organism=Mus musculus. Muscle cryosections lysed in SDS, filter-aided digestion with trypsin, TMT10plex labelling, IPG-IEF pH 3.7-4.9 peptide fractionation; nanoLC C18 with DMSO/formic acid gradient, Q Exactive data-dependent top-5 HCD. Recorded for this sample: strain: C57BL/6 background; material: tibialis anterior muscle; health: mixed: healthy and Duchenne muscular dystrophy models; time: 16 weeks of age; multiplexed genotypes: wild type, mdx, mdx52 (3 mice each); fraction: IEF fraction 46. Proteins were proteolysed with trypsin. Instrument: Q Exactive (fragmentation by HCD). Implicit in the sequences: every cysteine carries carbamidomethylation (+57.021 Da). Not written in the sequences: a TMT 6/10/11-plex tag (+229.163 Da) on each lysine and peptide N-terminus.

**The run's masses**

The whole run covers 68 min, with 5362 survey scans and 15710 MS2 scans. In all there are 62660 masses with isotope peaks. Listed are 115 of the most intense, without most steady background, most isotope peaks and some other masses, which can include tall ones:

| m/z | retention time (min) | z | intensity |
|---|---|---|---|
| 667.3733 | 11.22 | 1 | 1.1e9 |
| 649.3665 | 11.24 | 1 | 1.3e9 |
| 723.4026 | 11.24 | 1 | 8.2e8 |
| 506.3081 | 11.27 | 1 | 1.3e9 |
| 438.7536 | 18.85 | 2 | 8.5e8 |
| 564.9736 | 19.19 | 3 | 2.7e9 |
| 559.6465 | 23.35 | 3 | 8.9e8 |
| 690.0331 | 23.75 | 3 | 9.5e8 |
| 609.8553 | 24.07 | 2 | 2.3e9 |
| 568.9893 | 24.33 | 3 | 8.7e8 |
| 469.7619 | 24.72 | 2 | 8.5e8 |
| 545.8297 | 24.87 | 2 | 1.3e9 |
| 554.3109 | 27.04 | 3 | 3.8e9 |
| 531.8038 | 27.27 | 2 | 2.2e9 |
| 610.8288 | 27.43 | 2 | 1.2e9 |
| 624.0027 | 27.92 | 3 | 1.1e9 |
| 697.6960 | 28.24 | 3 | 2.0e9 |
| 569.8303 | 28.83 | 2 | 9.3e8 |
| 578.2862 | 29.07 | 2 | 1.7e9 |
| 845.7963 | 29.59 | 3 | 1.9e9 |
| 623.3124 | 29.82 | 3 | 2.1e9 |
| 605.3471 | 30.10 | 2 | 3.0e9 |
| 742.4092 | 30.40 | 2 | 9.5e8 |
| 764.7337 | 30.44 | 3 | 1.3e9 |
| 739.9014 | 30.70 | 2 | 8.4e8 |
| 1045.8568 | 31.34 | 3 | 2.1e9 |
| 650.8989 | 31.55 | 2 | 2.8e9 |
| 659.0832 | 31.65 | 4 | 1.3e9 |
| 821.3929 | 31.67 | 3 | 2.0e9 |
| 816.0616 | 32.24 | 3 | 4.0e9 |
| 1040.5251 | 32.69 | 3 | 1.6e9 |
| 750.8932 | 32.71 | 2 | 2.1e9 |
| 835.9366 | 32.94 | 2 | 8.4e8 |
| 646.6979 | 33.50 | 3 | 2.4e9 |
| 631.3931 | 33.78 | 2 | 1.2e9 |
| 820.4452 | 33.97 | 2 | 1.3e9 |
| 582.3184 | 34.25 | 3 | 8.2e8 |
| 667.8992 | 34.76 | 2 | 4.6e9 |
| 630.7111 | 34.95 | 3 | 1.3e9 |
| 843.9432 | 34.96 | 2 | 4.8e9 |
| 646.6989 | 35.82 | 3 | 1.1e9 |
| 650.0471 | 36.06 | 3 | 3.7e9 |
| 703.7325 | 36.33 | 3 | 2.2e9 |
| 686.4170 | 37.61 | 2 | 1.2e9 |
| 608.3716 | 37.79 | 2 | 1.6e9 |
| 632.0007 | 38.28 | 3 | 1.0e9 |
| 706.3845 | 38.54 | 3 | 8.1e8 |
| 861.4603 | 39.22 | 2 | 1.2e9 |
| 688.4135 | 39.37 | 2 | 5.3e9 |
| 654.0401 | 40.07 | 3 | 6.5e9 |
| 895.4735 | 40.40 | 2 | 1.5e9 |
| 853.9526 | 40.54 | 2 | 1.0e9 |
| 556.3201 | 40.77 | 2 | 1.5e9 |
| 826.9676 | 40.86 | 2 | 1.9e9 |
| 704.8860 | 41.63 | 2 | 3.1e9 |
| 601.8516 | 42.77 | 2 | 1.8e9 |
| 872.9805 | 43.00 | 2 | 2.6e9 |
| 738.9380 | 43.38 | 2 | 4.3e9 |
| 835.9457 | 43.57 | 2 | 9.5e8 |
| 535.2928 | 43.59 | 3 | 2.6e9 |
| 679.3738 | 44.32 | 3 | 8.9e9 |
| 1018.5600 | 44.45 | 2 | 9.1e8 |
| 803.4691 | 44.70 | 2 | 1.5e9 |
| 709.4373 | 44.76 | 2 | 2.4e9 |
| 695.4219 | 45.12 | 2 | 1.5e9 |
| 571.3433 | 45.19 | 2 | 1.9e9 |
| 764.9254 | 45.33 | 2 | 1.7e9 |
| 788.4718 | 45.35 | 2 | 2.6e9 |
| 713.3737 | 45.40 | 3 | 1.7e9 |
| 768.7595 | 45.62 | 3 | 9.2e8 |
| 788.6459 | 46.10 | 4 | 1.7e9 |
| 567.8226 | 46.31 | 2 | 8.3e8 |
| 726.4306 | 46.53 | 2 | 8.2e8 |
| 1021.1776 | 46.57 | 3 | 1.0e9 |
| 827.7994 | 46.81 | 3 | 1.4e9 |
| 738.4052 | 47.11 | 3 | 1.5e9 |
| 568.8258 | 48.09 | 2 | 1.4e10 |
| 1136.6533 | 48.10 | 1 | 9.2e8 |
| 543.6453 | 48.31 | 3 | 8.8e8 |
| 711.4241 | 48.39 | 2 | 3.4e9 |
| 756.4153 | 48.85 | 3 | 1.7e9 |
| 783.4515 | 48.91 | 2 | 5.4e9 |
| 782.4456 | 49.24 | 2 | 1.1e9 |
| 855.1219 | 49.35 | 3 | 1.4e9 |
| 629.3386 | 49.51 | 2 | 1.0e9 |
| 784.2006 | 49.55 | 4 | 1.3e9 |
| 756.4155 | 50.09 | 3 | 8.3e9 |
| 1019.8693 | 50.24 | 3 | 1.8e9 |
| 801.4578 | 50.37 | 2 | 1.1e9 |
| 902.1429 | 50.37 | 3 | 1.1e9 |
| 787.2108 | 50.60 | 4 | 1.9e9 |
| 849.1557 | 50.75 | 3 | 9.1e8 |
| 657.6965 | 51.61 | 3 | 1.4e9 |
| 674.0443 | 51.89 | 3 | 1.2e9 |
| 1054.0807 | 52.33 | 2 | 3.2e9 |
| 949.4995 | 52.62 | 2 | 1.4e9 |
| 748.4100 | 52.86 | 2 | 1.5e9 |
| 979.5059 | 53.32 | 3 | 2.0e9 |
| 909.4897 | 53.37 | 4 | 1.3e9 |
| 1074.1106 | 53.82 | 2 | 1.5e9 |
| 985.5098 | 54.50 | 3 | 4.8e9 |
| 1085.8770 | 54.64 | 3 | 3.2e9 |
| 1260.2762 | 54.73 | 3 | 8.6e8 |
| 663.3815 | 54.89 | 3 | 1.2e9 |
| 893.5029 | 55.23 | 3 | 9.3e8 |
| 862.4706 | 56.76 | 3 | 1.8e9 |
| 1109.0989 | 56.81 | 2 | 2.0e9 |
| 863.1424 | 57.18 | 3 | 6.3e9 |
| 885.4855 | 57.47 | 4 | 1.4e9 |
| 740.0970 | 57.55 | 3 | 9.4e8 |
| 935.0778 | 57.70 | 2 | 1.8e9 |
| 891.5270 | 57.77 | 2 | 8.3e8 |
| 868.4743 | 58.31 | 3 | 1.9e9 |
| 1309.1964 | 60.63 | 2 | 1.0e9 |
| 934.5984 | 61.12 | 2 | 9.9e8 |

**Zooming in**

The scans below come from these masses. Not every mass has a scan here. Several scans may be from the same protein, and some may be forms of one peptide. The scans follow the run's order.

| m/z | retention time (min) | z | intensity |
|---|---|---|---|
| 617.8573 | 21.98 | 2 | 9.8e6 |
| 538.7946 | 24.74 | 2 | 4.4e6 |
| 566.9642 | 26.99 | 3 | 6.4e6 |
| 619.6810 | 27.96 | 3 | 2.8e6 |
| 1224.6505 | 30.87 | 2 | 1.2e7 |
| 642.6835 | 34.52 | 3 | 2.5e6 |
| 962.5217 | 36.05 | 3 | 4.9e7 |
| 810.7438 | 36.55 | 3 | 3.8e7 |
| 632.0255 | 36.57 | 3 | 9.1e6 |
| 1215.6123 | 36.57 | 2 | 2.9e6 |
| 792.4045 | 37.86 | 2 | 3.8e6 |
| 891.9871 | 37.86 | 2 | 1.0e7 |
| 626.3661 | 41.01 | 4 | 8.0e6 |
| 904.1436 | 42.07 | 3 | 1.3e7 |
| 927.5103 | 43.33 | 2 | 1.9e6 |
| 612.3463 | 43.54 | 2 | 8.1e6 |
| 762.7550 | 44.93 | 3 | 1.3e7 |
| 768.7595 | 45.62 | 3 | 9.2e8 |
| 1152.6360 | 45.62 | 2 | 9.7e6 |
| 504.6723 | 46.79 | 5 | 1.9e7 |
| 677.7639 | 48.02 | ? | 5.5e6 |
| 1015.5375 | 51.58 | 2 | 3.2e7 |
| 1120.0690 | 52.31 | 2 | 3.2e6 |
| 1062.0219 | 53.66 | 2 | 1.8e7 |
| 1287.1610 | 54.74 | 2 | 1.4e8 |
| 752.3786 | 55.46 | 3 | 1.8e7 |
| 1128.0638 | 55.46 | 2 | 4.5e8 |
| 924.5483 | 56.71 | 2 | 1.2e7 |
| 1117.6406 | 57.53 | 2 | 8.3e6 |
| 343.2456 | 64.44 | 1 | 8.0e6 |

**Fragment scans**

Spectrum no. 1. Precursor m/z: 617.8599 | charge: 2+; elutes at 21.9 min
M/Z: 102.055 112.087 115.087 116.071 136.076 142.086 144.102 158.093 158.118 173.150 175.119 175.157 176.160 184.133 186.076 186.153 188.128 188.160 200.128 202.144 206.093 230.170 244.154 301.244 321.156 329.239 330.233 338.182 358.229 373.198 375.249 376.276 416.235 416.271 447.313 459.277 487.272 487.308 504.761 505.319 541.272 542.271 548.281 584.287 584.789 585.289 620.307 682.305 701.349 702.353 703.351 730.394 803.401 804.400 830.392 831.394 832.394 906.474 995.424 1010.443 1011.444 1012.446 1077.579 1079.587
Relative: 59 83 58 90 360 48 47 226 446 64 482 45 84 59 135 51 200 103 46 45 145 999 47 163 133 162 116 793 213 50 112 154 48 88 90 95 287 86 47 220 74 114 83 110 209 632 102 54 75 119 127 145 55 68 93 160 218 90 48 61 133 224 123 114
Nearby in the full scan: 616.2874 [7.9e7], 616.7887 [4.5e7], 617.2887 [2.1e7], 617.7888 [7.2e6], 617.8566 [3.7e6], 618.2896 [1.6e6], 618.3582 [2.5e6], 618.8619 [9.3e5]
Peptide matches:
- VSAQN[Deamidated]EK - tentative, 55%
- VSAQ[Deamidated]NEK - doubtful, 10%
- none of these - doubtful, 35%
The site of the modification is ambiguous.
Source protein: Titin (Ttn, A2ASS6), if the peptide is right
Matched peaks (first sequence): 102.055 [immonium E], 230.170 [cleaved tag], 301.244 [a1], 329.239 [b1], 376.276 [y1], 416.271 [b2], 487.308 [b3], 505.319 [y2], 730.394 [b5], 906.474 [y6]

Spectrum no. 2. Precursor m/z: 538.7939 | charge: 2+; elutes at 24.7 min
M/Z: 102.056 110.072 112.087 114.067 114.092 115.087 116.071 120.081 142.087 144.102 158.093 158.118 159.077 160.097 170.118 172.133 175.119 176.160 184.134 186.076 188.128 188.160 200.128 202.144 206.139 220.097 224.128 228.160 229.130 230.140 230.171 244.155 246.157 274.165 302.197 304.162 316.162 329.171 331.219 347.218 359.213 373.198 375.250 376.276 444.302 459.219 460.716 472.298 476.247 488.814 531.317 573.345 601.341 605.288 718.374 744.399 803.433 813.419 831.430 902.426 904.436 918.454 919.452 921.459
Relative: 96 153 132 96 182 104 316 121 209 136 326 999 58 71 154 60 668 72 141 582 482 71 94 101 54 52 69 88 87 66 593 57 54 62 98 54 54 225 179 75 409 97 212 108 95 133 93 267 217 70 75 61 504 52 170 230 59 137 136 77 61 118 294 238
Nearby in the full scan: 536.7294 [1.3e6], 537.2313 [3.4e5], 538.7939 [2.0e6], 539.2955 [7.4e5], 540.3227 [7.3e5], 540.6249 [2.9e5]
Peptide matches:
- EIEE[Methyl]SAR - fairly confident, 90%
Source protein: Titin (Ttn, A2ASS6)
Matched peaks: 102.056 [immonium E], 112.087 [immonium R-NH3], 158.093 [y1-NH3], 175.119 [y1], 229.130 [y2-NH3], 230.171 [cleaved tag], 246.157 [y2], 316.162 [y3-NH3], 331.219 [a1], 359.213 [b1], 444.302 [a2], 459.219 [y4-NH3], 472.298 [b2], 476.247 [y4], 573.345 [a3], 601.341 [b3], 605.288 [y5], 718.374 [y6], 744.399 [b4], 803.433 [a5], 813.419 [b5-H2O], 831.430 [b5]

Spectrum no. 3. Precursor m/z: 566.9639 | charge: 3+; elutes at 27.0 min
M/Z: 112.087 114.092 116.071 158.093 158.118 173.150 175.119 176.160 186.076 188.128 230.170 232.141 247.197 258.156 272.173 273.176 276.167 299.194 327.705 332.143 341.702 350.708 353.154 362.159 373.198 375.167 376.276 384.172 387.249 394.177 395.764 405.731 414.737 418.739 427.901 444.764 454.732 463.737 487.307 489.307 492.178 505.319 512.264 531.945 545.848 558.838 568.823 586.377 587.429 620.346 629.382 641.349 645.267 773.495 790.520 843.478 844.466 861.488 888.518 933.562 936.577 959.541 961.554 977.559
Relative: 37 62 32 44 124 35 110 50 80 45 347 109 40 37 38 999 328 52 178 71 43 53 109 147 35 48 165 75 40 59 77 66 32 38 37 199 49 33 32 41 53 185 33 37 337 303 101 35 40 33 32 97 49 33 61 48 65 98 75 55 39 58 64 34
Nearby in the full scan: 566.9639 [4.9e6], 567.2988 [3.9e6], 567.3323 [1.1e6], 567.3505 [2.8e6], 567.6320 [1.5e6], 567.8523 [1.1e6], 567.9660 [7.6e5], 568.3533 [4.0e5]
Peptide matches:
- KGEDPLATDTR with a calcium ion in place of two protons (+37.947 Da); the site is not settled - tentative, 40%
- none of these - tentative, 60%
Source protein: Titin (Ttn, A2ASS6), if the peptide is right
Matched peaks: 112.087 [immonium R-NH3], 158.093 [y1-NH3], 175.119 [y1], 230.170 [cleaved tag], 258.156 [y2-H2O], 276.167 [y2], 387.249 [b3++], 454.732 [b4-H2O++], 463.737 [b4++], 512.264 [b5++], 587.429 [b1], 773.495 [b3]

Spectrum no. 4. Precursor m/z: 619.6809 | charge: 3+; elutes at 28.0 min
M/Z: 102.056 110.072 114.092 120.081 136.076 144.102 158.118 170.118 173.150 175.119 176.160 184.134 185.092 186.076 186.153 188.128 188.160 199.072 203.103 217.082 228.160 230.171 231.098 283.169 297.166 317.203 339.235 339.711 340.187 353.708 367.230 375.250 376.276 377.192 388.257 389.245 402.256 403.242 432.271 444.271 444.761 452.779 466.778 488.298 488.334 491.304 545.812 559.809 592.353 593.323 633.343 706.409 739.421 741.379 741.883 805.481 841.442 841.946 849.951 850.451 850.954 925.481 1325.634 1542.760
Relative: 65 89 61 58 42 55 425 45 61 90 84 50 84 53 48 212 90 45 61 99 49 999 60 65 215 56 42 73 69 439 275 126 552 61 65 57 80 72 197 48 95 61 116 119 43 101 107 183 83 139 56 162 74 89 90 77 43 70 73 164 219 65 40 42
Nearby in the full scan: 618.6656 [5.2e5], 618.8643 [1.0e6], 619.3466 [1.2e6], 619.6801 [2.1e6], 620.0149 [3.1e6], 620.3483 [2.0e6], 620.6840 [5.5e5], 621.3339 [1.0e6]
Peptide matches:
- SKEEGEFTDK - confident, 99%
Source protein: Titin (Ttn, A2ASS6)
Matched peaks: 102.056 [immonium E], 120.081 [immonium F], 230.171 [cleaved tag], 317.203 [b1], 376.276 [y1], 402.256 [b3++], 466.778 [b4++], 491.304 [y2], 559.809 [b6++], 592.353 [y3], 633.343 [b7++], 739.421 [y4], 741.379 [b9++], 741.883 [b9++ M+1], 850.451 [y5-H2O], 925.481 [y6]

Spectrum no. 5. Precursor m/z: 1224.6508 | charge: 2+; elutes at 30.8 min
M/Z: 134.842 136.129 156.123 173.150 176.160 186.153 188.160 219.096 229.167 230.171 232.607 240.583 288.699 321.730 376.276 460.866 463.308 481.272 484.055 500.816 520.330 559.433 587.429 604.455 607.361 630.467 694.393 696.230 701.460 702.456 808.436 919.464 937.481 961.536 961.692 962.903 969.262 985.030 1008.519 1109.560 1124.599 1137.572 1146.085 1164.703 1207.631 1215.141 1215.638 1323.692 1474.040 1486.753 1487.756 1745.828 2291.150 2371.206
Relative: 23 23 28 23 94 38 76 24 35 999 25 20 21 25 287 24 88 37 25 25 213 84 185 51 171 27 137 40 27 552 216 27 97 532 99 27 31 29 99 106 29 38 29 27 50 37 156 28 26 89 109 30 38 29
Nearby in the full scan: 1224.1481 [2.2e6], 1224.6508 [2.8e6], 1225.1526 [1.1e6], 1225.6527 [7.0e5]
Peptide matches:
- KDSGDYTITAENSSGSK via the M+1 peak - confident, 99%
Source protein: Titin (Ttn, A2ASS6)
Matched peaks: 230.171 [cleaved tag], 376.276 [y1], 463.308 [y2], 520.330 [y3], 559.433 [a1], 587.429 [b1], 607.361 [y4], 694.393 [y5], 702.456 [b2], 808.436 [y6], 919.464 [y7-H2O], 937.481 [y7], 961.536 [b5], 1008.519 [y8], 1109.560 [y9], 1124.599 [b6], 1207.631 [b7-H2O], 1215.141 [precursor-H2O++], 1215.638 [precursor-NH3++], 1323.692 [y11], 1486.753 [y12], 1487.756 [y12 M+1], 1745.828 [y15]

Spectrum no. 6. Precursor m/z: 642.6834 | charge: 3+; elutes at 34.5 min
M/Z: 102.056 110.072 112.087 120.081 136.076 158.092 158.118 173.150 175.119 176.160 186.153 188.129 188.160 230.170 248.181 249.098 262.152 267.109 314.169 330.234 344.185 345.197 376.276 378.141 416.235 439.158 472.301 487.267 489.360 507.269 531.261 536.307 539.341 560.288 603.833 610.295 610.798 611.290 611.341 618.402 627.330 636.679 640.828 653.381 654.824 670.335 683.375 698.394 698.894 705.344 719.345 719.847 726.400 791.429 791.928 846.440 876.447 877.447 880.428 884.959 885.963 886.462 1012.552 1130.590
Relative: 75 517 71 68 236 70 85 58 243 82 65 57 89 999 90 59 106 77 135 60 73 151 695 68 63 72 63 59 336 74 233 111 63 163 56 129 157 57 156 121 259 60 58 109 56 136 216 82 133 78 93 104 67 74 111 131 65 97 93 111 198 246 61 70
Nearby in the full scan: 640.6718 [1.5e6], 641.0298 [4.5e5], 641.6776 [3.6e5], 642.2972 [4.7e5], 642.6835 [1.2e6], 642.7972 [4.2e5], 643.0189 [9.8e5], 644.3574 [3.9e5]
Peptide matches:
- DAN[Deamidated]RLNSGSYELK - confident, 99%
Source protein: Titin (Ttn, A2ASS6)
Matched peaks: 102.056 [immonium E], 112.087 [immonium R-NH3], 136.076 [immonium Y], 230.170 [cleaved tag], 344.185 [b4++], 345.197 [b1], 376.276 [y1], 416.235 [b2], 489.360 [y2], 531.261 [b3], 611.341 [y9-H2O++], 618.402 [y3], 636.679 [precursor-H2O+++], 654.824 [b10++], 670.335 [b4-NH3], 698.394 [y10++], 698.894 [y10++ M+1], 719.345 [b11++], 719.847 [b11++ M+1], 791.429 [y12++], 791.928 [y12++ M+1], 1012.552 [y7]

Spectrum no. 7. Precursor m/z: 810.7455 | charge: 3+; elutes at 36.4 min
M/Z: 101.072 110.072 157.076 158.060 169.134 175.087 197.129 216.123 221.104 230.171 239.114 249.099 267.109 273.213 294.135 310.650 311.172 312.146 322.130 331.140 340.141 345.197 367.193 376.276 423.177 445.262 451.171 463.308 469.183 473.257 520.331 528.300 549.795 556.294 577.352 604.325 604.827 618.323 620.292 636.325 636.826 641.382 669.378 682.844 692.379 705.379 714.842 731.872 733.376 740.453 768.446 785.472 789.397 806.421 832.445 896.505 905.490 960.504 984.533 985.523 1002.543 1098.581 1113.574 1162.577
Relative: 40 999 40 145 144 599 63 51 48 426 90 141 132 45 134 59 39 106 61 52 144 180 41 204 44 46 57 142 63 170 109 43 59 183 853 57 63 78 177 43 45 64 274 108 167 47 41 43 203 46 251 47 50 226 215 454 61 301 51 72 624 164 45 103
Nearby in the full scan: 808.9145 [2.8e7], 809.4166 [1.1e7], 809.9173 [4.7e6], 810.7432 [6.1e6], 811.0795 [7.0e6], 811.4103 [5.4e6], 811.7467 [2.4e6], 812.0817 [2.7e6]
Peptide matches:
- DQM[Oxidation]LVQW[Oxidation]HEPVNDGGSK - fairly confident, 90%
Source protein: Titin (Ttn, A2ASS6)
Matched peaks: 101.072 [immonium Q], 110.072 [immonium H], 169.134 [int PV-CO], 197.129 [int PV], 230.171 [cleaved tag], 239.114 [int HE-CO], 249.099 [int HE-H2O], 267.109 [int HE], 311.172 [int PVN], 312.146 [int W[Oxidation]H-CO], 331.140 [int QW[Oxidation]], 340.141 [int W[Oxidation]H], 345.197 [b1], 376.276 [y1], 445.262 [a2], 451.171 [int W[Oxidation]HE-H2O], 463.308 [y2], 469.183 [int W[Oxidation]HE], 473.257 [b2], 520.331 [y3], 556.294 [b3-CH4SO], 577.352 [y4], 620.292 [b3], 669.378 [b4-CH4SO], 692.379 [y5], 705.379 [a4], 714.842 [b9++], 733.376 [b4], 768.446 [b5-CH4SO], 789.397 [y6-NH3], 806.421 [y6], 832.445 [b5], 896.505 [b6-CH4SO], 905.490 [y7], 960.504 [b6], 984.533 [y8-H2O], 985.523 [y8-NH3], 1002.543 [y8], 1098.581 [b7-CH4SO], 1113.574 [y9-H2O], 1162.577 [b7]

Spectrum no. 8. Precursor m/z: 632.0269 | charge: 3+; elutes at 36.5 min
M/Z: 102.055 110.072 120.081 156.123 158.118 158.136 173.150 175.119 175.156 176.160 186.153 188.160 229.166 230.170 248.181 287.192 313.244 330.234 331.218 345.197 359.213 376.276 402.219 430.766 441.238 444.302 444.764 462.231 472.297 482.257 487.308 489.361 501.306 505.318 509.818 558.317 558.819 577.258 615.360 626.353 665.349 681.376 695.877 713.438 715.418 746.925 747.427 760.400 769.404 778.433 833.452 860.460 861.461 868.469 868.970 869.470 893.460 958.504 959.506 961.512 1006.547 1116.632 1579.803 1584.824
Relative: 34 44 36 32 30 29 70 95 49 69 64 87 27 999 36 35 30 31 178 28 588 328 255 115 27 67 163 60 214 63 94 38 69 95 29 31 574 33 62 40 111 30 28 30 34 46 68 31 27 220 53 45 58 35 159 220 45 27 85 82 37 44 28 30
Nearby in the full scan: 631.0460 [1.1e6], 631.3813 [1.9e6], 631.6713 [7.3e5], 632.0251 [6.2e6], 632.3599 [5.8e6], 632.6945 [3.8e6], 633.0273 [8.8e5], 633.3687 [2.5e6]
Peptide matches:
- GDKELDLCEK - confident, 99%
Source protein: Titin (Ttn, A2ASS6)
Matched peaks: 102.055 [immonium E], 230.170 [cleaved tag], 287.192 [b1], 376.276 [y1], 402.219 [b2], 444.764 [b4++], 487.308 [y2-H2O], 501.306 [b5++], 505.318 [y2], 558.819 [b6++], 615.360 [b7++], 626.353 [precursor-NH3+++], 665.349 [y3], 715.418 [int DKEL], 746.925 [y8++], 747.427 [y8++ M+1], 778.433 [y4], 893.460 [y5], 1006.547 [y6], 1116.632 [b6]

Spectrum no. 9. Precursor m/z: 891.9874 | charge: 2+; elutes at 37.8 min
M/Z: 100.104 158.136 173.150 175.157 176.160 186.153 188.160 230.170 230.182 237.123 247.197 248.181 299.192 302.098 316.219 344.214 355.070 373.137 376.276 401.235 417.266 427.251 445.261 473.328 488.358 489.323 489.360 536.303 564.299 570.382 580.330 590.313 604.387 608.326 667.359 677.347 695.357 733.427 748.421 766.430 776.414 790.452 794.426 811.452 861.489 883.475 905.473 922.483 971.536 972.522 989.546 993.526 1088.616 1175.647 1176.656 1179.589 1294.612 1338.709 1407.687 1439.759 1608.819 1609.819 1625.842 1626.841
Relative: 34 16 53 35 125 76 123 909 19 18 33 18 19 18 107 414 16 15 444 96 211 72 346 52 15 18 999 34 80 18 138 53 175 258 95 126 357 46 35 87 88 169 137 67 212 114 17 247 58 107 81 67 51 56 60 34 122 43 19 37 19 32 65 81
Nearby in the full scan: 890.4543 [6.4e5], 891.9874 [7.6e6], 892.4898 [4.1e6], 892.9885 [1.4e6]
Peptide matches:
- NTYSVQAGEDLK - confident, 99%
Source protein: Titin (Ttn, A2ASS6)
Matched peaks: 230.170 [cleaved tag], 302.098 [int GED], 316.219 [a1], 344.214 [b1], 373.137 [int AGED], 376.276 [y1], 417.266 [a2], 427.251 [b2-H2O], 445.261 [b2], 489.360 [y2], 536.303 [y8-NH3++], 580.330 [a3], 590.313 [b3-H2O], 604.387 [y3], 608.326 [b3], 667.359 [a4], 677.347 [b4-H2O], 695.357 [b4], 733.427 [y4], 766.430 [a5], 776.414 [b5-H2O], 790.452 [y5], 794.426 [b5], 861.489 [y6], 883.475 [precursor-NH3++], 922.483 [b6], 971.536 [y7-H2O], 972.522 [y7-NH3], 989.546 [y7], 993.526 [b7], 1088.616 [y8], 1175.647 [y9], 1176.656 [y9 M+1], 1179.589 [b9], 1294.612 [b10], 1338.709 [y10], 1407.687 [b11], 1439.759 [y11]

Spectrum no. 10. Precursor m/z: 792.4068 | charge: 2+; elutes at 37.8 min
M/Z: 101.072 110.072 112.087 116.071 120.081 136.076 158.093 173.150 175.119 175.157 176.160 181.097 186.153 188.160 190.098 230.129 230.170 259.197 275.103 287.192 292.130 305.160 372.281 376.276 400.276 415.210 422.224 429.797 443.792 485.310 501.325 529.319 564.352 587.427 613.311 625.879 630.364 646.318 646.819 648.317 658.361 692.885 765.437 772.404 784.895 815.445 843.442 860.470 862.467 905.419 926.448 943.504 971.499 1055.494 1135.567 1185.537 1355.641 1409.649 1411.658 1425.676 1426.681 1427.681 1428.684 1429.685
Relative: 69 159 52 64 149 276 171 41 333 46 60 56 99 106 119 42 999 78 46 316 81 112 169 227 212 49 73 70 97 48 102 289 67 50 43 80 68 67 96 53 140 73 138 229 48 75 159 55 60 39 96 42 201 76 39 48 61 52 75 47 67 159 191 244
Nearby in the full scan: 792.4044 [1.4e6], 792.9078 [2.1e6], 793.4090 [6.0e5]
Peptide matches:
- GLEENAQYQFR - confident, 99%
Source protein: Titin (Ttn, A2ASS6)
Matched peaks: 101.072 [immonium Q], 112.087 [immonium R-NH3], 120.081 [immonium F], 136.076 [immonium Y], 158.093 [y1-NH3], 175.119 [y1], 230.170 [cleaved tag], 259.197 [a1], 287.192 [b1], 292.130 [int QY], 305.160 [y2-NH3], 372.281 [a2], 400.276 [b2], 501.325 [a3], 529.319 [b3], 613.311 [y4], 630.364 [a4], 658.361 [b4], 772.404 [b5], 815.445 [a6], 843.442 [b6], 926.448 [y7], 943.504 [a7], 971.499 [b7], 1055.494 [y8]

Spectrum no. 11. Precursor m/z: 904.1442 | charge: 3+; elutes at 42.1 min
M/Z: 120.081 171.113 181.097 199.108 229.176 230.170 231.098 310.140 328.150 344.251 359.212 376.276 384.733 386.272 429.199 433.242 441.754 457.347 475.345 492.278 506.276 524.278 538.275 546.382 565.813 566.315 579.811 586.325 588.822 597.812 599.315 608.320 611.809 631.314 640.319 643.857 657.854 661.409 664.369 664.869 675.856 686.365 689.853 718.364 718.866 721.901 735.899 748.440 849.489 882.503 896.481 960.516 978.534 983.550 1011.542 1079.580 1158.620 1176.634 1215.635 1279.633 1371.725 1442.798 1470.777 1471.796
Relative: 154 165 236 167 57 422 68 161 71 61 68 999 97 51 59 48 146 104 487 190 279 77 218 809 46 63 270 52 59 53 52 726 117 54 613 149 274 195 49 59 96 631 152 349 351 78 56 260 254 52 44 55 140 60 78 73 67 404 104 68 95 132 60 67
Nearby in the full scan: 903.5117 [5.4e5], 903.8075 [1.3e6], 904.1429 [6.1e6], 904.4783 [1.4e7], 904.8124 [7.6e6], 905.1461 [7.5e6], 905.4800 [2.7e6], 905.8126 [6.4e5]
Peptide matches:
- RVM[Oxidation]AENEFGVGVPTETSDAVK - confident, 99%
Source protein: Titin (Ttn, A2ASS6)
Matched peaks: 120.081 [immonium F], 171.113 [int AV], 181.097 [int PT-H2O], 199.108 [int PT], 230.170 [cleaved tag], 231.098 [int TE], 310.140 [int PTE-H2O], 328.150 [int PTE], 376.276 [y1], 386.272 [b1], 429.199 [int PTET], 457.347 [a2], 475.345 [y2], 538.275 [b7++], 546.382 [y3], 579.811 [y9-H2O++], 588.822 [y9++], 611.809 [b8++], 631.314 [b9-H2O++], 640.319 [b9++], 657.854 [y11-H2O++], 661.409 [y4], 689.853 [b10++], 718.364 [b11++], 718.866 [b11++ M+1], 735.899 [y13-H2O++], 748.440 [y5], 849.489 [y6], 882.503 [b6-CH4SO], 960.516 [y7-H2O], 978.534 [y7], 1011.542 [b7-CH4SO], 1079.580 [y8], 1158.620 [y9-H2O], 1176.634 [y9], 1215.635 [b9-CH4SO], 1279.633 [b9], 1371.725 [b11-CH4SO], 1471.796 [y13-NH3]

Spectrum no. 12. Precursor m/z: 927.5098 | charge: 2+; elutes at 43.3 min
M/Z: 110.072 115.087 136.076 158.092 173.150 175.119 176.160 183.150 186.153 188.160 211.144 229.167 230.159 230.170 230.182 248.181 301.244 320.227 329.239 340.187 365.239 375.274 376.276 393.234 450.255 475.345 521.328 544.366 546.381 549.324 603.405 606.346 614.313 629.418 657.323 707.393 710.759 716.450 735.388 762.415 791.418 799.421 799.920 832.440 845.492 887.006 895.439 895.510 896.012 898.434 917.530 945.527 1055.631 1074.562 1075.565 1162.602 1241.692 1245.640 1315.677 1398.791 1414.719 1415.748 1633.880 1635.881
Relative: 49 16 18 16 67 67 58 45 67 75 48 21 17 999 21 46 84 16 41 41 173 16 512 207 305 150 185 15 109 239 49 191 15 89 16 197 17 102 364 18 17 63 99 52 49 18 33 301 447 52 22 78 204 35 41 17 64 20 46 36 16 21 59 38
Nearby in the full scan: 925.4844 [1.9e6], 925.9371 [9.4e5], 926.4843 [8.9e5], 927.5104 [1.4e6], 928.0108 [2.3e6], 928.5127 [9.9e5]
Peptide matches:
- YGVGEPLESM[Oxidation]AVK - confident, 99%
Source protein: Titin (Ttn, A2ASS6)
Matched peaks: 136.076 [immonium Y], 230.170 [cleaved tag], 340.187 [int EPL], 365.239 [a1], 376.276 [y1], 393.234 [b1], 450.255 [b2], 475.345 [y2], 521.328 [a3], 546.381 [y3], 549.324 [b3], 606.346 [b4], 629.418 [y4-CH4SO], 707.393 [a5], 716.450 [y5-CH4SO], 735.388 [b5], 832.440 [b6], 845.492 [y6-CH4SO], 895.510 [precursor-CH4SO++], 896.012 [precursor-CH4SO++ M+1], 917.530 [a7], 945.527 [b7], 1055.631 [y8-CH4SO], 1074.562 [b8], 1075.565 [b8 M+1], 1241.692 [y10-CH4SO], 1315.677 [b11-CH4SO]

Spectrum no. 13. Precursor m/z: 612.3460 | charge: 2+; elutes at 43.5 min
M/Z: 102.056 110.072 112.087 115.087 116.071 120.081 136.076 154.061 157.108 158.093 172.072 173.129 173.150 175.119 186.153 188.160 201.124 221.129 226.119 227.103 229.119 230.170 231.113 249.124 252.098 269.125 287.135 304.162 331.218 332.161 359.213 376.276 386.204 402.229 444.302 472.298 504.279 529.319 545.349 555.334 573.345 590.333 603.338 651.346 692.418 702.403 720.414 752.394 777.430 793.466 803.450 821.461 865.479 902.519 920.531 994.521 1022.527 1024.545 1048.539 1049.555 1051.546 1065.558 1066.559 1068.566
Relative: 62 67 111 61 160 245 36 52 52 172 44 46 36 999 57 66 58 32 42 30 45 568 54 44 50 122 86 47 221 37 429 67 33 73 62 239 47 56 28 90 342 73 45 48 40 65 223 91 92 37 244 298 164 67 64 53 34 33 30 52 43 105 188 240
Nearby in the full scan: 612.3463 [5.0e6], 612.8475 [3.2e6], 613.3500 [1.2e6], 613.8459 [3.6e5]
Peptide matches:
- Q[Deamidated]LTFTVER - confident, 99%
Source protein: Titin (Ttn, A2ASS6)
Matched peaks: 102.056 [immonium E], 112.087 [immonium R-NH3], 120.081 [immonium F], 157.108 [y1-H2O], 158.093 [y1-NH3], 173.129 [int TV-CO], 175.119 [y1], 201.124 [int TV], 221.129 [int TF-CO], 229.119 [int VE], 230.170 [cleaved tag], 231.113 [int TF-H2O], 249.124 [int TF], 287.135 [y2-NH3], 304.162 [y2], 331.218 [a1], 359.213 [b1], 386.204 [y3-NH3], 444.302 [a2], 472.298 [b2], 504.279 [y4], 545.349 [a3], 555.334 [b3-H2O], 573.345 [b3], 603.338 [precursor-H2O++], 651.346 [y5], 692.418 [a4], 702.403 [b4-H2O], 720.414 [b4], 752.394 [y6], 793.466 [a5], 803.450 [b5-H2O], 821.461 [b5], 865.479 [y7], 902.519 [b6-H2O], 920.531 [b6]

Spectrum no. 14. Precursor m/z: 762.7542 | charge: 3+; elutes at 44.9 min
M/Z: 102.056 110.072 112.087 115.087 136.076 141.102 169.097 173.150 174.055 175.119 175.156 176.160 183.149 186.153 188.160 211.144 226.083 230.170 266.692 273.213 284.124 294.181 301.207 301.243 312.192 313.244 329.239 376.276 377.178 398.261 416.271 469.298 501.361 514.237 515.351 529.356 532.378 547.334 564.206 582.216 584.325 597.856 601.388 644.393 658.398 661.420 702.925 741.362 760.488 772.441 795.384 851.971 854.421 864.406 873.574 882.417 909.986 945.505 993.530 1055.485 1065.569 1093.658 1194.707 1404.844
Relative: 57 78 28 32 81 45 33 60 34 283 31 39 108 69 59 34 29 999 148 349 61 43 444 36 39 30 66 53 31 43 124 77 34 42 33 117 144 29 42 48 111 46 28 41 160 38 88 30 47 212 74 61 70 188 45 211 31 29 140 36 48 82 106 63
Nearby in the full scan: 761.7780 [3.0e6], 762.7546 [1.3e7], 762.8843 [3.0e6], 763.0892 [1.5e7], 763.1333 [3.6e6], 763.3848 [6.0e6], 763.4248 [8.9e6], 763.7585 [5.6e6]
Peptide matches:
- APADD[Dehydrated]GGSPITGYLVEKR - fairly confident, 85%
- none of these - doubtful, 15%
Source protein: Titin (Ttn, A2ASS6)
Matched peaks: 102.056 [immonium E], 112.087 [immonium R-NH3], 136.076 [immonium Y], 141.102 [int PA-CO], 169.097 [int PA], 175.119 [y1], 183.149 [int PI-CO], 211.144 [int PI], 230.170 [cleaved tag], 266.692 [y2++], 273.213 [a1], 284.124 [int PAD], 294.181 [int PIT-H2O], 301.207 [b1], 312.192 [int PIT], 398.261 [b2], 469.298 [b3], 515.351 [y2-NH3], 532.378 [y2], 547.334 [y7++], 584.325 [b4], 597.856 [y8++], 644.393 [y3-NH3], 661.420 [y3], 702.925 [y10++], 760.488 [y4], 795.384 [b7], 851.971 [y14++], 854.421 [a8], 864.406 [b8-H2O], 873.574 [y5], 882.417 [b8], 993.530 [y17++], 1093.658 [y7], 1194.707 [y8], 1404.844 [y10]

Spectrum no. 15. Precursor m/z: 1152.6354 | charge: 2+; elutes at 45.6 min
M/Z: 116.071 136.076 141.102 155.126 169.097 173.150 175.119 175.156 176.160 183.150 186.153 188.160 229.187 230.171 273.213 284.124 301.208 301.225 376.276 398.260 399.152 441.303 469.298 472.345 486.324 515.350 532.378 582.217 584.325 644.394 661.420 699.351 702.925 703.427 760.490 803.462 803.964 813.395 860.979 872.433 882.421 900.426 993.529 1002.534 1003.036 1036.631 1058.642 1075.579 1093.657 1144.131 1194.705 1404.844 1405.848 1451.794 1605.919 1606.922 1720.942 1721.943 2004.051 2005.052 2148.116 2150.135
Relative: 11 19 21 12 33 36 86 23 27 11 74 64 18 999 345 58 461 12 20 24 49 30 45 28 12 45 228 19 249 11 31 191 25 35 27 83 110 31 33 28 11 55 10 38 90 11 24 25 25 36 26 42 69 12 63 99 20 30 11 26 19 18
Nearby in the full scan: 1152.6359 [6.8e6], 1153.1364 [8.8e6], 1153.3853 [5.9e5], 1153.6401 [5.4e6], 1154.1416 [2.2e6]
Against scan 14, the neutral mass is about 18.02 Da heavier. The peaks in common include that scan's y1, y2, y3, y4, y7, y8, y10 and y10++. Moved by the same mass, divided by the ion's charge: that scan's b7 to 813.395, b8 to 900.426, y14++ to 860.979, y17++ to 1002.534.
Peptide matches:
- APADDGGSPITGYLVEKR - confident, 99%
Source protein: Titin (Ttn, A2ASS6)
Matched peaks: 136.076 [immonium Y], 141.102 [int PA-CO], 169.097 [int PA], 175.119 [y1], 230.171 [cleaved tag], 273.213 [a1], 284.124 [int PAD], 301.208 [b1], 398.260 [b2], 399.152 [int PADD], 441.303 [a3], 469.298 [b3], 515.350 [y2-NH3], 532.378 [y2], 584.325 [b4], 644.394 [y3-NH3], 661.420 [y3], 699.351 [b5], 702.925 [y10++], 703.427 [y10++ M+1], 760.490 [y4], 803.462 [y13++], 803.964 [y13++ M+1], 813.395 [b7], 860.979 [y14++], 872.433 [a8], 882.421 [b8-H2O], 900.426 [b8], 993.529 [y17-H2O++], 1002.534 [y17++], 1036.631 [y6], 1093.657 [y7], 1144.131 [precursor-NH3++], 1194.705 [y8], 1404.844 [y10], 1405.848 [y10 M+1], 1605.919 [y13], 1606.922 [y13 M+1], 1720.942 [y14], 1721.943 [y14 M+1], 2004.051 [y17], 2005.052 [y17 M+1]

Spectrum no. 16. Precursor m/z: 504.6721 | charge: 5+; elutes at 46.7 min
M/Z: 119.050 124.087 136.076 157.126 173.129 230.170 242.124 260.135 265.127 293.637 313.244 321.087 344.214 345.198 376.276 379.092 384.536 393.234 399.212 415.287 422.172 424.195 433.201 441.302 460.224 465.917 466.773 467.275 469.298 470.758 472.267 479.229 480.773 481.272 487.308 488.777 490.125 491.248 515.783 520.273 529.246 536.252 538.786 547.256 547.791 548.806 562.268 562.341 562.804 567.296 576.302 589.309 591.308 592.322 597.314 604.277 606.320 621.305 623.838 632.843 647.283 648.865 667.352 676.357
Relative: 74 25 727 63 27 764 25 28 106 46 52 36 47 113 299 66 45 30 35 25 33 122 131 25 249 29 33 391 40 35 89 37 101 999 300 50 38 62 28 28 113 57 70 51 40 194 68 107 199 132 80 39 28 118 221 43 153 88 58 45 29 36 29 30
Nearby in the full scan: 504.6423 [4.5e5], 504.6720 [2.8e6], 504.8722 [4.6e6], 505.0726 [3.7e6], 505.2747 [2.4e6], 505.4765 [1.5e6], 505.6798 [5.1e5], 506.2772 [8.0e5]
Peptide matches:
- DDSGKYSLTLVNPAGEK, carrying a calcium ion in place of two protons (+37.947 Da) at an undetermined site - fairly confident, 90%
Source protein: Titin (Ttn, A2ASS6)
Matched peaks: 136.076 [immonium Y], 230.170 [cleaved tag], 345.198 [b1], 376.276 [y1], 415.287 [int GK], 433.201 [y6-NH3++], 460.224 [b2], 472.267 [b5-H2O++], 481.272 [b5++], 491.248 [y7++], 529.246 [b3-H2O], 538.786 [y8-H2O++], 547.256 [b3], 547.791 [y8++], 562.804 [b6++], 589.309 [y9-H2O++], 597.314 [b7-H2O++], 604.277 [b4], 606.320 [b7++]

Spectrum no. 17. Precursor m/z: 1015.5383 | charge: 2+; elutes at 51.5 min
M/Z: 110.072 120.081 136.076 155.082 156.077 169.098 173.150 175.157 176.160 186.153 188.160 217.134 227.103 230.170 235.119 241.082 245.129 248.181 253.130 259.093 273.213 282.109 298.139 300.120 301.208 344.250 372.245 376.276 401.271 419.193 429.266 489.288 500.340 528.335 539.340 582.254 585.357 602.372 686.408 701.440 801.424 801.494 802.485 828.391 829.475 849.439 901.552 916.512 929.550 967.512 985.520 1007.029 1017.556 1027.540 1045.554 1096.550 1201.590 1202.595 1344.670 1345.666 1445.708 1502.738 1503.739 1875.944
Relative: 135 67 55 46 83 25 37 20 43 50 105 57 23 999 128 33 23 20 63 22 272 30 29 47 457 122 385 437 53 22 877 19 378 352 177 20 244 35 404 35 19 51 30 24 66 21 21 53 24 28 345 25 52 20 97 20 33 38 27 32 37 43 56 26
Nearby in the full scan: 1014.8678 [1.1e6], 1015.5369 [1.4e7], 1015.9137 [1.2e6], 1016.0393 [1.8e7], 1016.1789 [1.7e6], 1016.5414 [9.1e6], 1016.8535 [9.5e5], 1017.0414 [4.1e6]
Peptide matches:
- AAGVGPFSEPSDFYK - confident, 99%
Source protein: Titin (Ttn, A2ASS6)
Matched peaks: 120.081 [immonium F], 136.076 [immonium Y], 155.082 [int GP], 217.134 [int PF-CO], 227.103 [int EP], 230.170 [cleaved tag], 245.129 [int PF], 273.213 [a1], 282.109 [int PSD-H2O], 300.120 [int PSD], 301.208 [b1], 344.250 [a2], 372.245 [b2], 376.276 [y1], 401.271 [a3], 429.266 [b3], 500.340 [a4], 528.335 [b4], 539.340 [y2], 585.357 [b5], 686.408 [y3], 829.475 [b7], 916.512 [b8], 967.512 [y6-H2O], 985.520 [y6], 1007.029 [precursor-NH3++], 1017.556 [a9], 1027.540 [b9-H2O], 1045.554 [b9], 1096.550 [y7-H2O], 1201.590 [y8], 1202.595 [y8 M+1], 1344.670 [b12], 1345.666 [b12 M+1], 1445.708 [y10], 1502.738 [y11], 1503.739 [y11 M+1]

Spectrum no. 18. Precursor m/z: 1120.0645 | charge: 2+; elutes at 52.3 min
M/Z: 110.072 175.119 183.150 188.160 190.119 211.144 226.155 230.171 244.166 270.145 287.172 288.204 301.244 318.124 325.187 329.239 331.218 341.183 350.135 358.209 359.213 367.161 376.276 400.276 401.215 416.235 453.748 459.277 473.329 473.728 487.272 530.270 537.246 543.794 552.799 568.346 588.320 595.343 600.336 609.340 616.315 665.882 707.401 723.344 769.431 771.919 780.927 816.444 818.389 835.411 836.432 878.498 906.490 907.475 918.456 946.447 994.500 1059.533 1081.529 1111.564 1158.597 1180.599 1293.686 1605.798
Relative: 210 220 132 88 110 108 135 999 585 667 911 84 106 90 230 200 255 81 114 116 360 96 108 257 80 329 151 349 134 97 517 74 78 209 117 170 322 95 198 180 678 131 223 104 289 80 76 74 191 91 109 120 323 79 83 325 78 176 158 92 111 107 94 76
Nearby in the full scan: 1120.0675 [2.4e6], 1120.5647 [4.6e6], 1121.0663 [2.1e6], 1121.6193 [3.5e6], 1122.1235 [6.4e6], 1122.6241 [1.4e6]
Peptide matches:
- EGAEW[Oxidation]QLVSSAISVTTCR - fairly confident, 90%
Source protein: Titin (Ttn, A2ASS6)
Matched peaks: 175.119 [y1], 230.171 [cleaved tag], 318.124 [y2-NH3], 331.218 [a1], 359.213 [b1], 416.235 [b2], 459.277 [a3], 487.272 [b3], 537.246 [y4], 588.320 [a4], 616.315 [b4], 723.344 [y6], 818.389 [b5], 836.432 [y7], 907.475 [y8], 918.456 [a6], 946.447 [b6], 994.500 [y9], 1059.533 [b7], 1081.529 [y10], 1158.597 [b8], 1180.599 [y11], 1293.686 [y12], 1605.798 [y14-H2O]

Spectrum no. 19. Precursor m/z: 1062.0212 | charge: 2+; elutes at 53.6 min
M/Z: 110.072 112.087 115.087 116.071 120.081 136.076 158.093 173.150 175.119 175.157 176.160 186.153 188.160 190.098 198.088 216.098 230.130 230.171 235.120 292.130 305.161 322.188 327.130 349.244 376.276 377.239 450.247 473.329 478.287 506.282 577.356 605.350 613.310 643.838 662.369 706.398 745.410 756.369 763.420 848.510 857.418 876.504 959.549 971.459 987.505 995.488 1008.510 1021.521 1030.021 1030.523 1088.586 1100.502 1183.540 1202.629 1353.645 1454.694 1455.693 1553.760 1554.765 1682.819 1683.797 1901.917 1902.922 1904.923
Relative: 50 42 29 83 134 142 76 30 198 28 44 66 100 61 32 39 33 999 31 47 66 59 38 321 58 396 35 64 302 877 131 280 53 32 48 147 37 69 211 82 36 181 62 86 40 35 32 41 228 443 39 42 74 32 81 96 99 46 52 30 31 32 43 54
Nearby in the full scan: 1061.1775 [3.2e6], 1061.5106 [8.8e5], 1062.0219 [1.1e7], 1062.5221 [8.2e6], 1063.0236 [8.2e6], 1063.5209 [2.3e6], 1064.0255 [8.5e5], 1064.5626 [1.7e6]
Peptide matches:
- FEVTGLM[Oxidation]ENTE[Methyl]YQFR - fairly confident, 90%
Source protein: Titin (Ttn, A2ASS6)
Matched peaks: 112.087 [immonium R-NH3], 120.081 [immonium F], 136.076 [immonium Y], 158.093 [y1-NH3], 175.119 [y1], 198.088 [int NT-H2O], 216.098 [int NT], 230.171 [cleaved tag], 292.130 [int YQ], 305.161 [y2-NH3], 322.188 [y2], 349.244 [a1], 377.239 [b1], 450.247 [y3], 478.287 [a2], 506.282 [b2], 577.356 [a3], 605.350 [b3], 613.310 [y4], 706.398 [b4], 745.410 [b5-H2O], 756.369 [y5], 763.420 [b5], 848.510 [a6], 857.418 [y6], 876.504 [b6], 971.459 [y7], 1030.021 [precursor-CH4SO++], 1030.523 [precursor-CH4SO++ M+1], 1088.586 [b8-CH4SO], 1100.502 [y8], 1183.540 [y9-CH4SO], 1202.629 [b9-CH4SO], 1353.645 [y11-CH4SO], 1454.694 [y12-CH4SO], 1455.693 [y12-CH4SO M+1], 1553.760 [y13-CH4SO], 1554.765 [y13-CH4SO M+1]

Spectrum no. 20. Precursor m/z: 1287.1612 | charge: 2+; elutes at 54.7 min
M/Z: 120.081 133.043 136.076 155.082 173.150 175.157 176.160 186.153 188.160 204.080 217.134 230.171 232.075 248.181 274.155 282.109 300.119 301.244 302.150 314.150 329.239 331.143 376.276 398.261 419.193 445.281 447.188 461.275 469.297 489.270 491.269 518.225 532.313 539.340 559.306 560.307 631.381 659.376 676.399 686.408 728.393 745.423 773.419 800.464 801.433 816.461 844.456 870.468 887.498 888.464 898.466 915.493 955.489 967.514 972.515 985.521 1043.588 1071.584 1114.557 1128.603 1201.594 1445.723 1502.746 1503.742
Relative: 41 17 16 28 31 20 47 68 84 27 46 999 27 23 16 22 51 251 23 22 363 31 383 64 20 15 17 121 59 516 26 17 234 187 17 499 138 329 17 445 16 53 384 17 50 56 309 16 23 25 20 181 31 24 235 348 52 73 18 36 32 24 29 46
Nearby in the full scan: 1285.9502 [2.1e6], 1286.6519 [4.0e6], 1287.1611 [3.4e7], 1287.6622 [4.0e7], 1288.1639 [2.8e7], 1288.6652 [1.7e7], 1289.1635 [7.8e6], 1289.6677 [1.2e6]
Relative to scan 17, the neutral mass is about 543.25 Da heavier. Shared peaks include that scan's y1, y2, y3, y6, y8, y10 and y11. Moved by the same mass: scan 17's b1 to 844.456 (b6 here), b2 to 915.493 (b7 here), b3 to 972.515 (b8 here), b4 to 1071.584 (b9 here), b5 to 1128.603 (b10 here).
Peptide matches:
- VCAVNAAGVGPFSEPSDFYK - confident, 99%
Source protein: Titin (Ttn, A2ASS6)
Matched peaks: 120.081 [immonium F], 133.043 [immonium C(cam)], 136.076 [immonium Y], 155.082 [int GP], 204.080 [int CA-CO], 230.171 [cleaved tag], 232.075 [int CA], 282.109 [int PSD-H2O], 300.119 [int PSD], 301.244 [a1], 302.150 [int GPF], 329.239 [b1], 331.143 [int CAV], 376.276 [y1], 447.188 [int PSDF], 461.275 [a2], 489.270 [b2], 532.313 [a3], 539.340 [y2], 560.307 [b3], 631.381 [a4], 659.376 [b4], 686.408 [y3], 745.423 [a5], 773.419 [b5], 801.433 [y4], 816.461 [a6], 844.456 [b6], 887.498 [a7], 888.464 [y5], 898.466 [b7-NH3], 915.493 [b7], 955.489 [b8-NH3], 967.514 [y6-H2O], 972.515 [b8], 985.521 [y6], 1043.588 [a9], 1071.584 [b9], 1114.557 [y7], 1128.603 [b10], 1201.594 [y8], 1445.723 [y10], 1502.746 [y11], 1503.742 [y11 M+1]

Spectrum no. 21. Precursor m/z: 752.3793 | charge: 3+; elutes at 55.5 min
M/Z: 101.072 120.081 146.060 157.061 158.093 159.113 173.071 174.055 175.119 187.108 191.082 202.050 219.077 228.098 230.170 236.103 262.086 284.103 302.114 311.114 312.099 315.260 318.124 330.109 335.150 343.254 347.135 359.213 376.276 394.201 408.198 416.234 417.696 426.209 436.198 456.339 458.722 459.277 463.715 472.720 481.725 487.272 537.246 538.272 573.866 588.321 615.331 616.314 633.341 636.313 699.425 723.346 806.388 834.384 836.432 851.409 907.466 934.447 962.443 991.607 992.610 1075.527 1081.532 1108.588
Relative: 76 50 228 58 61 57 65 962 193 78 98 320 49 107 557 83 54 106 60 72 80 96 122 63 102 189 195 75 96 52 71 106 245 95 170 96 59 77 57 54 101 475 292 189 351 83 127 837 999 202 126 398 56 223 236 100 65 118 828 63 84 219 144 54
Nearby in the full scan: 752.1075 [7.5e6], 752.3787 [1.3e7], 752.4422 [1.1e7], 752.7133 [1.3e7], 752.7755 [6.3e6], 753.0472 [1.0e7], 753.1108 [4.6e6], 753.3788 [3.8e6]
Compared with scan 18, this peptide measures about 16.00 Da heavier. Recurring here: scan 18's b3, b4, y1, y4, y6, y7, y8 and y10. Moved by the same mass: scan 18's b5 to 834.384, b6 to 962.443, b7 to 1075.527.
Peptide matches:
- EGAEW[Dioxidation]QLVSSAISVTTCR - fairly confident, 90%
Source protein: Titin (Ttn, A2ASS6)
Matched peaks: 101.072 [immonium Q], 158.093 [y1-NH3], 159.113 [int VS-CO], 175.119 [y1], 187.108 [int VS], 230.170 [cleaved tag], 262.086 [int TC], 318.124 [y2-NH3], 335.150 [y2], 347.135 [int W[Dioxidation]Q], 359.213 [b1], 416.234 [b2], 436.198 [y3], 459.277 [a3], 487.272 [b3], 537.246 [y4], 588.321 [a4], 616.314 [b4], 636.313 [y5], 723.346 [y6], 806.388 [a5], 834.384 [b5], 836.432 [y7], 907.466 [y8], 934.447 [a6], 962.443 [b6], 1075.527 [b7], 1081.532 [y10]

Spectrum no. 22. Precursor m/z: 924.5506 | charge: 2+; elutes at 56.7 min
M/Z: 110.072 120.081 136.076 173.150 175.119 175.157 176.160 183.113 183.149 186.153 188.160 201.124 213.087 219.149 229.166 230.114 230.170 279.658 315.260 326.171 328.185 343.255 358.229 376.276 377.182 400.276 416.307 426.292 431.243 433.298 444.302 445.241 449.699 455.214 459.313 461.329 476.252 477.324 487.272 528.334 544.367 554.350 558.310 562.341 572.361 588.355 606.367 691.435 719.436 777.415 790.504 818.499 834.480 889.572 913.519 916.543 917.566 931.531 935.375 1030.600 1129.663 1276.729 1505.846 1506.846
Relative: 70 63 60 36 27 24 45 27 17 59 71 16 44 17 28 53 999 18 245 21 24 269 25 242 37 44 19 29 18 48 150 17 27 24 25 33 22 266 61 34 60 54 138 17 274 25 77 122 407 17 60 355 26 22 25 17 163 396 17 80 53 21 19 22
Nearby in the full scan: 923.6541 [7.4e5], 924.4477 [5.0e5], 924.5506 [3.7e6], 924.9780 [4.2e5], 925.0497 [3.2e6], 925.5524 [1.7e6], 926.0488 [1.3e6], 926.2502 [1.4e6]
Peptide matches:
- ITQFVVPDLQ[Deamidated]TK - confident, 99%
Source protein: Titin (Ttn, A2ASS6)
Matched peaks: 120.081 [immonium F], 213.087 [int PD], 230.114 [int TQ], 230.170 [cleaved tag], 315.260 [a1], 326.171 [int PDL], 343.255 [b1], 376.276 [y1], 377.182 [int TQF], 416.307 [a2], 426.292 [b2-H2O], 444.302 [b2], 455.214 [int PDLQ[Deamidated]], 459.313 [y2-H2O], 476.252 [int TQFV], 477.324 [y2], 544.367 [a3], 554.350 [b3-H2O], 572.361 [b3], 588.355 [y3-H2O], 606.367 [y3], 691.435 [a4], 719.436 [b4], 790.504 [a5], 818.499 [b5], 834.480 [y5], 889.572 [a6], 913.519 [y6-H2O], 917.566 [b6], 931.531 [y6], 1030.600 [y7], 1276.729 [y9], 1505.846 [y11], 1506.846 [y11 M+1]

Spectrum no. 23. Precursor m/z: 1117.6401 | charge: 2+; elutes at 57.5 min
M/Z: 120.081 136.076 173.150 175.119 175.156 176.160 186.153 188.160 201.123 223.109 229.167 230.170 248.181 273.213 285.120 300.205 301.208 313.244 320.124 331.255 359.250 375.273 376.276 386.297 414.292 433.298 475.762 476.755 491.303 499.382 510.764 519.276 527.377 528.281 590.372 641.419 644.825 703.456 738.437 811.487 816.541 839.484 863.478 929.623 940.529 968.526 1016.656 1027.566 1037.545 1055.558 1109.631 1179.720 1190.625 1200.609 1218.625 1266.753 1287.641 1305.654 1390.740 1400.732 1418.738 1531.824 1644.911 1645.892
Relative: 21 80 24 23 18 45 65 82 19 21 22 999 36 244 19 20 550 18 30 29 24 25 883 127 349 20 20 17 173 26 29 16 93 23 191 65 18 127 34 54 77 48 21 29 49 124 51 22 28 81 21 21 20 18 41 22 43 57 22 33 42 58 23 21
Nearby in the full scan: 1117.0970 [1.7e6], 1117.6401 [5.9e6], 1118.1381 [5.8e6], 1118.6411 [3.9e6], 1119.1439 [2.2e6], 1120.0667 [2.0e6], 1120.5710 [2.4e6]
Peptide matches:
- AIID[Dehydrated]NTESYSLLIVDK - fairly confident, 85%
- none of these - doubtful, 15%
Source protein: Titin (Ttn, A2ASS6)
Matched peaks: 136.076 [immonium Y], 201.123 [int SL], 230.170 [cleaved tag], 273.213 [a1], 301.208 [b1], 359.250 [y1-NH3], 376.276 [y1], 386.297 [a2], 414.292 [b2], 491.303 [y2], 499.382 [a3], 527.377 [b3], 590.372 [y3], 703.456 [y4], 738.437 [b5], 811.487 [a6], 816.541 [y5], 839.484 [b6], 929.623 [y6], 940.529 [a7], 968.526 [b7], 1016.656 [y7], 1027.566 [a8], 1037.545 [b8-H2O], 1055.558 [b8], 1179.720 [y8], 1190.625 [a9], 1200.609 [b9-H2O], 1218.625 [b9], 1266.753 [y9], 1287.641 [b10-H2O], 1305.654 [b10], 1390.740 [a11], 1400.732 [b11-H2O], 1418.738 [b11], 1531.824 [b12], 1644.911 [b13]

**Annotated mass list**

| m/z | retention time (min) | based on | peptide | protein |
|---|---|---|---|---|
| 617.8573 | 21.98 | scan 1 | VSAQN[Deamidated]EK (uncertain) | Ttn, if the peptide is right |
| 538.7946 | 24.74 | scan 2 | EIEE[Methyl]SAR | Ttn |
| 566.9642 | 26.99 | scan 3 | KGEDPLATDTR with a calcium ion in place of two protons (+37.947 Da) (unlocalised) (only a guess) | Ttn, if the peptide is right |
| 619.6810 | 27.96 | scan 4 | SKEEGEFTDK | Ttn |
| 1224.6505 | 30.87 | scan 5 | KDSGDYTITAENSSGSK via the M+1 peak | Ttn |
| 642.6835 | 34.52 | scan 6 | DAN[Deamidated]RLNSGSYELK | Ttn |
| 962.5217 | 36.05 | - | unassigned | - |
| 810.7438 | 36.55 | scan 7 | DQM[Oxidation]LVQW[Oxidation]HEPVNDGGSK | Ttn |
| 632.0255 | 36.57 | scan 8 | GDKELDLCEK | Ttn |
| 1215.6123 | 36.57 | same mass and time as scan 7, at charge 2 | DQM[Oxidation]LVQW[Oxidation]HEPVNDGGSK | Ttn |
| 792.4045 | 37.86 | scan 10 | GLEENAQYQFR | Ttn |
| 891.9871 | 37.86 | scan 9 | NTYSVQAGEDLK | Ttn |
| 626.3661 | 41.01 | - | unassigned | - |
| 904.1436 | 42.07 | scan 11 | RVM[Oxidation]AENEFGVGVPTETSDAVK | Ttn |
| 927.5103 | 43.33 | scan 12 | YGVGEPLESM[Oxidation]AVK | Ttn |
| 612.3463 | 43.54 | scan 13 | Q[Deamidated]LTFTVER | Ttn |
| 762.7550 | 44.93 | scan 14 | APADD[Dehydrated]GGSPITGYLVEKR | Ttn |
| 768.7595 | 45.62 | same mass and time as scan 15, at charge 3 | APADDGGSPITGYLVEKR | Ttn |
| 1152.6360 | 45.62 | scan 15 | APADDGGSPITGYLVEKR | Ttn |
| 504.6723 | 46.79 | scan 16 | DDSGKYSLTLVNPAGEK plus a calcium ion in place of two protons (+37.947 Da), site not determined | Ttn |
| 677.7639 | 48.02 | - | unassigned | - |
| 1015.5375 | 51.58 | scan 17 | AAGVGPFSEPSDFYK | Ttn |
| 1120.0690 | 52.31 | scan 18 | EGAEW[Oxidation]QLVSSAISVTTCR | Ttn |
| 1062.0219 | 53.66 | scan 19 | FEVTGLM[Oxidation]ENTE[Methyl]YQFR | Ttn |
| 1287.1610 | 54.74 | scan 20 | VCAVNAAGVGPFSEPSDFYK | Ttn |
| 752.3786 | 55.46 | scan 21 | EGAEW[Dioxidation]QLVSSAISVTTCR | Ttn |
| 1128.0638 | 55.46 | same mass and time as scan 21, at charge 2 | EGAEW[Dioxidation]QLVSSAISVTTCR | Ttn |
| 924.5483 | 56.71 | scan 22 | ITQFVVPDLQ[Deamidated]TK | Ttn |
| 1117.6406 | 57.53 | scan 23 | AIID[Dehydrated]NTESYSLLIVDK | Ttn |
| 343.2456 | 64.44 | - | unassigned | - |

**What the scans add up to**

- Scans 2, 4, 5, 6, 7, 8, 9, 10, 11, 12, 13, 14, 15, 16, 17, 18, 19, 20, 21, 22 and 23: 19 peptides of Titin (Ttn, A2ASS6). These scans cover residues 20460-20476, 21044-21054, 21150-21166, 21299-21316, 21438-21452, 22519-22530, 25454-25460, 25848-25857, 25977-25997, 26108-26119, 26308-26324, 27752-27764, 28723-28735, 28929-28948, 30389-30396, 30873-30882, 31280-31295 and 32556-32573 of its 35213 residues. Scans 1 and 3 may belong here too.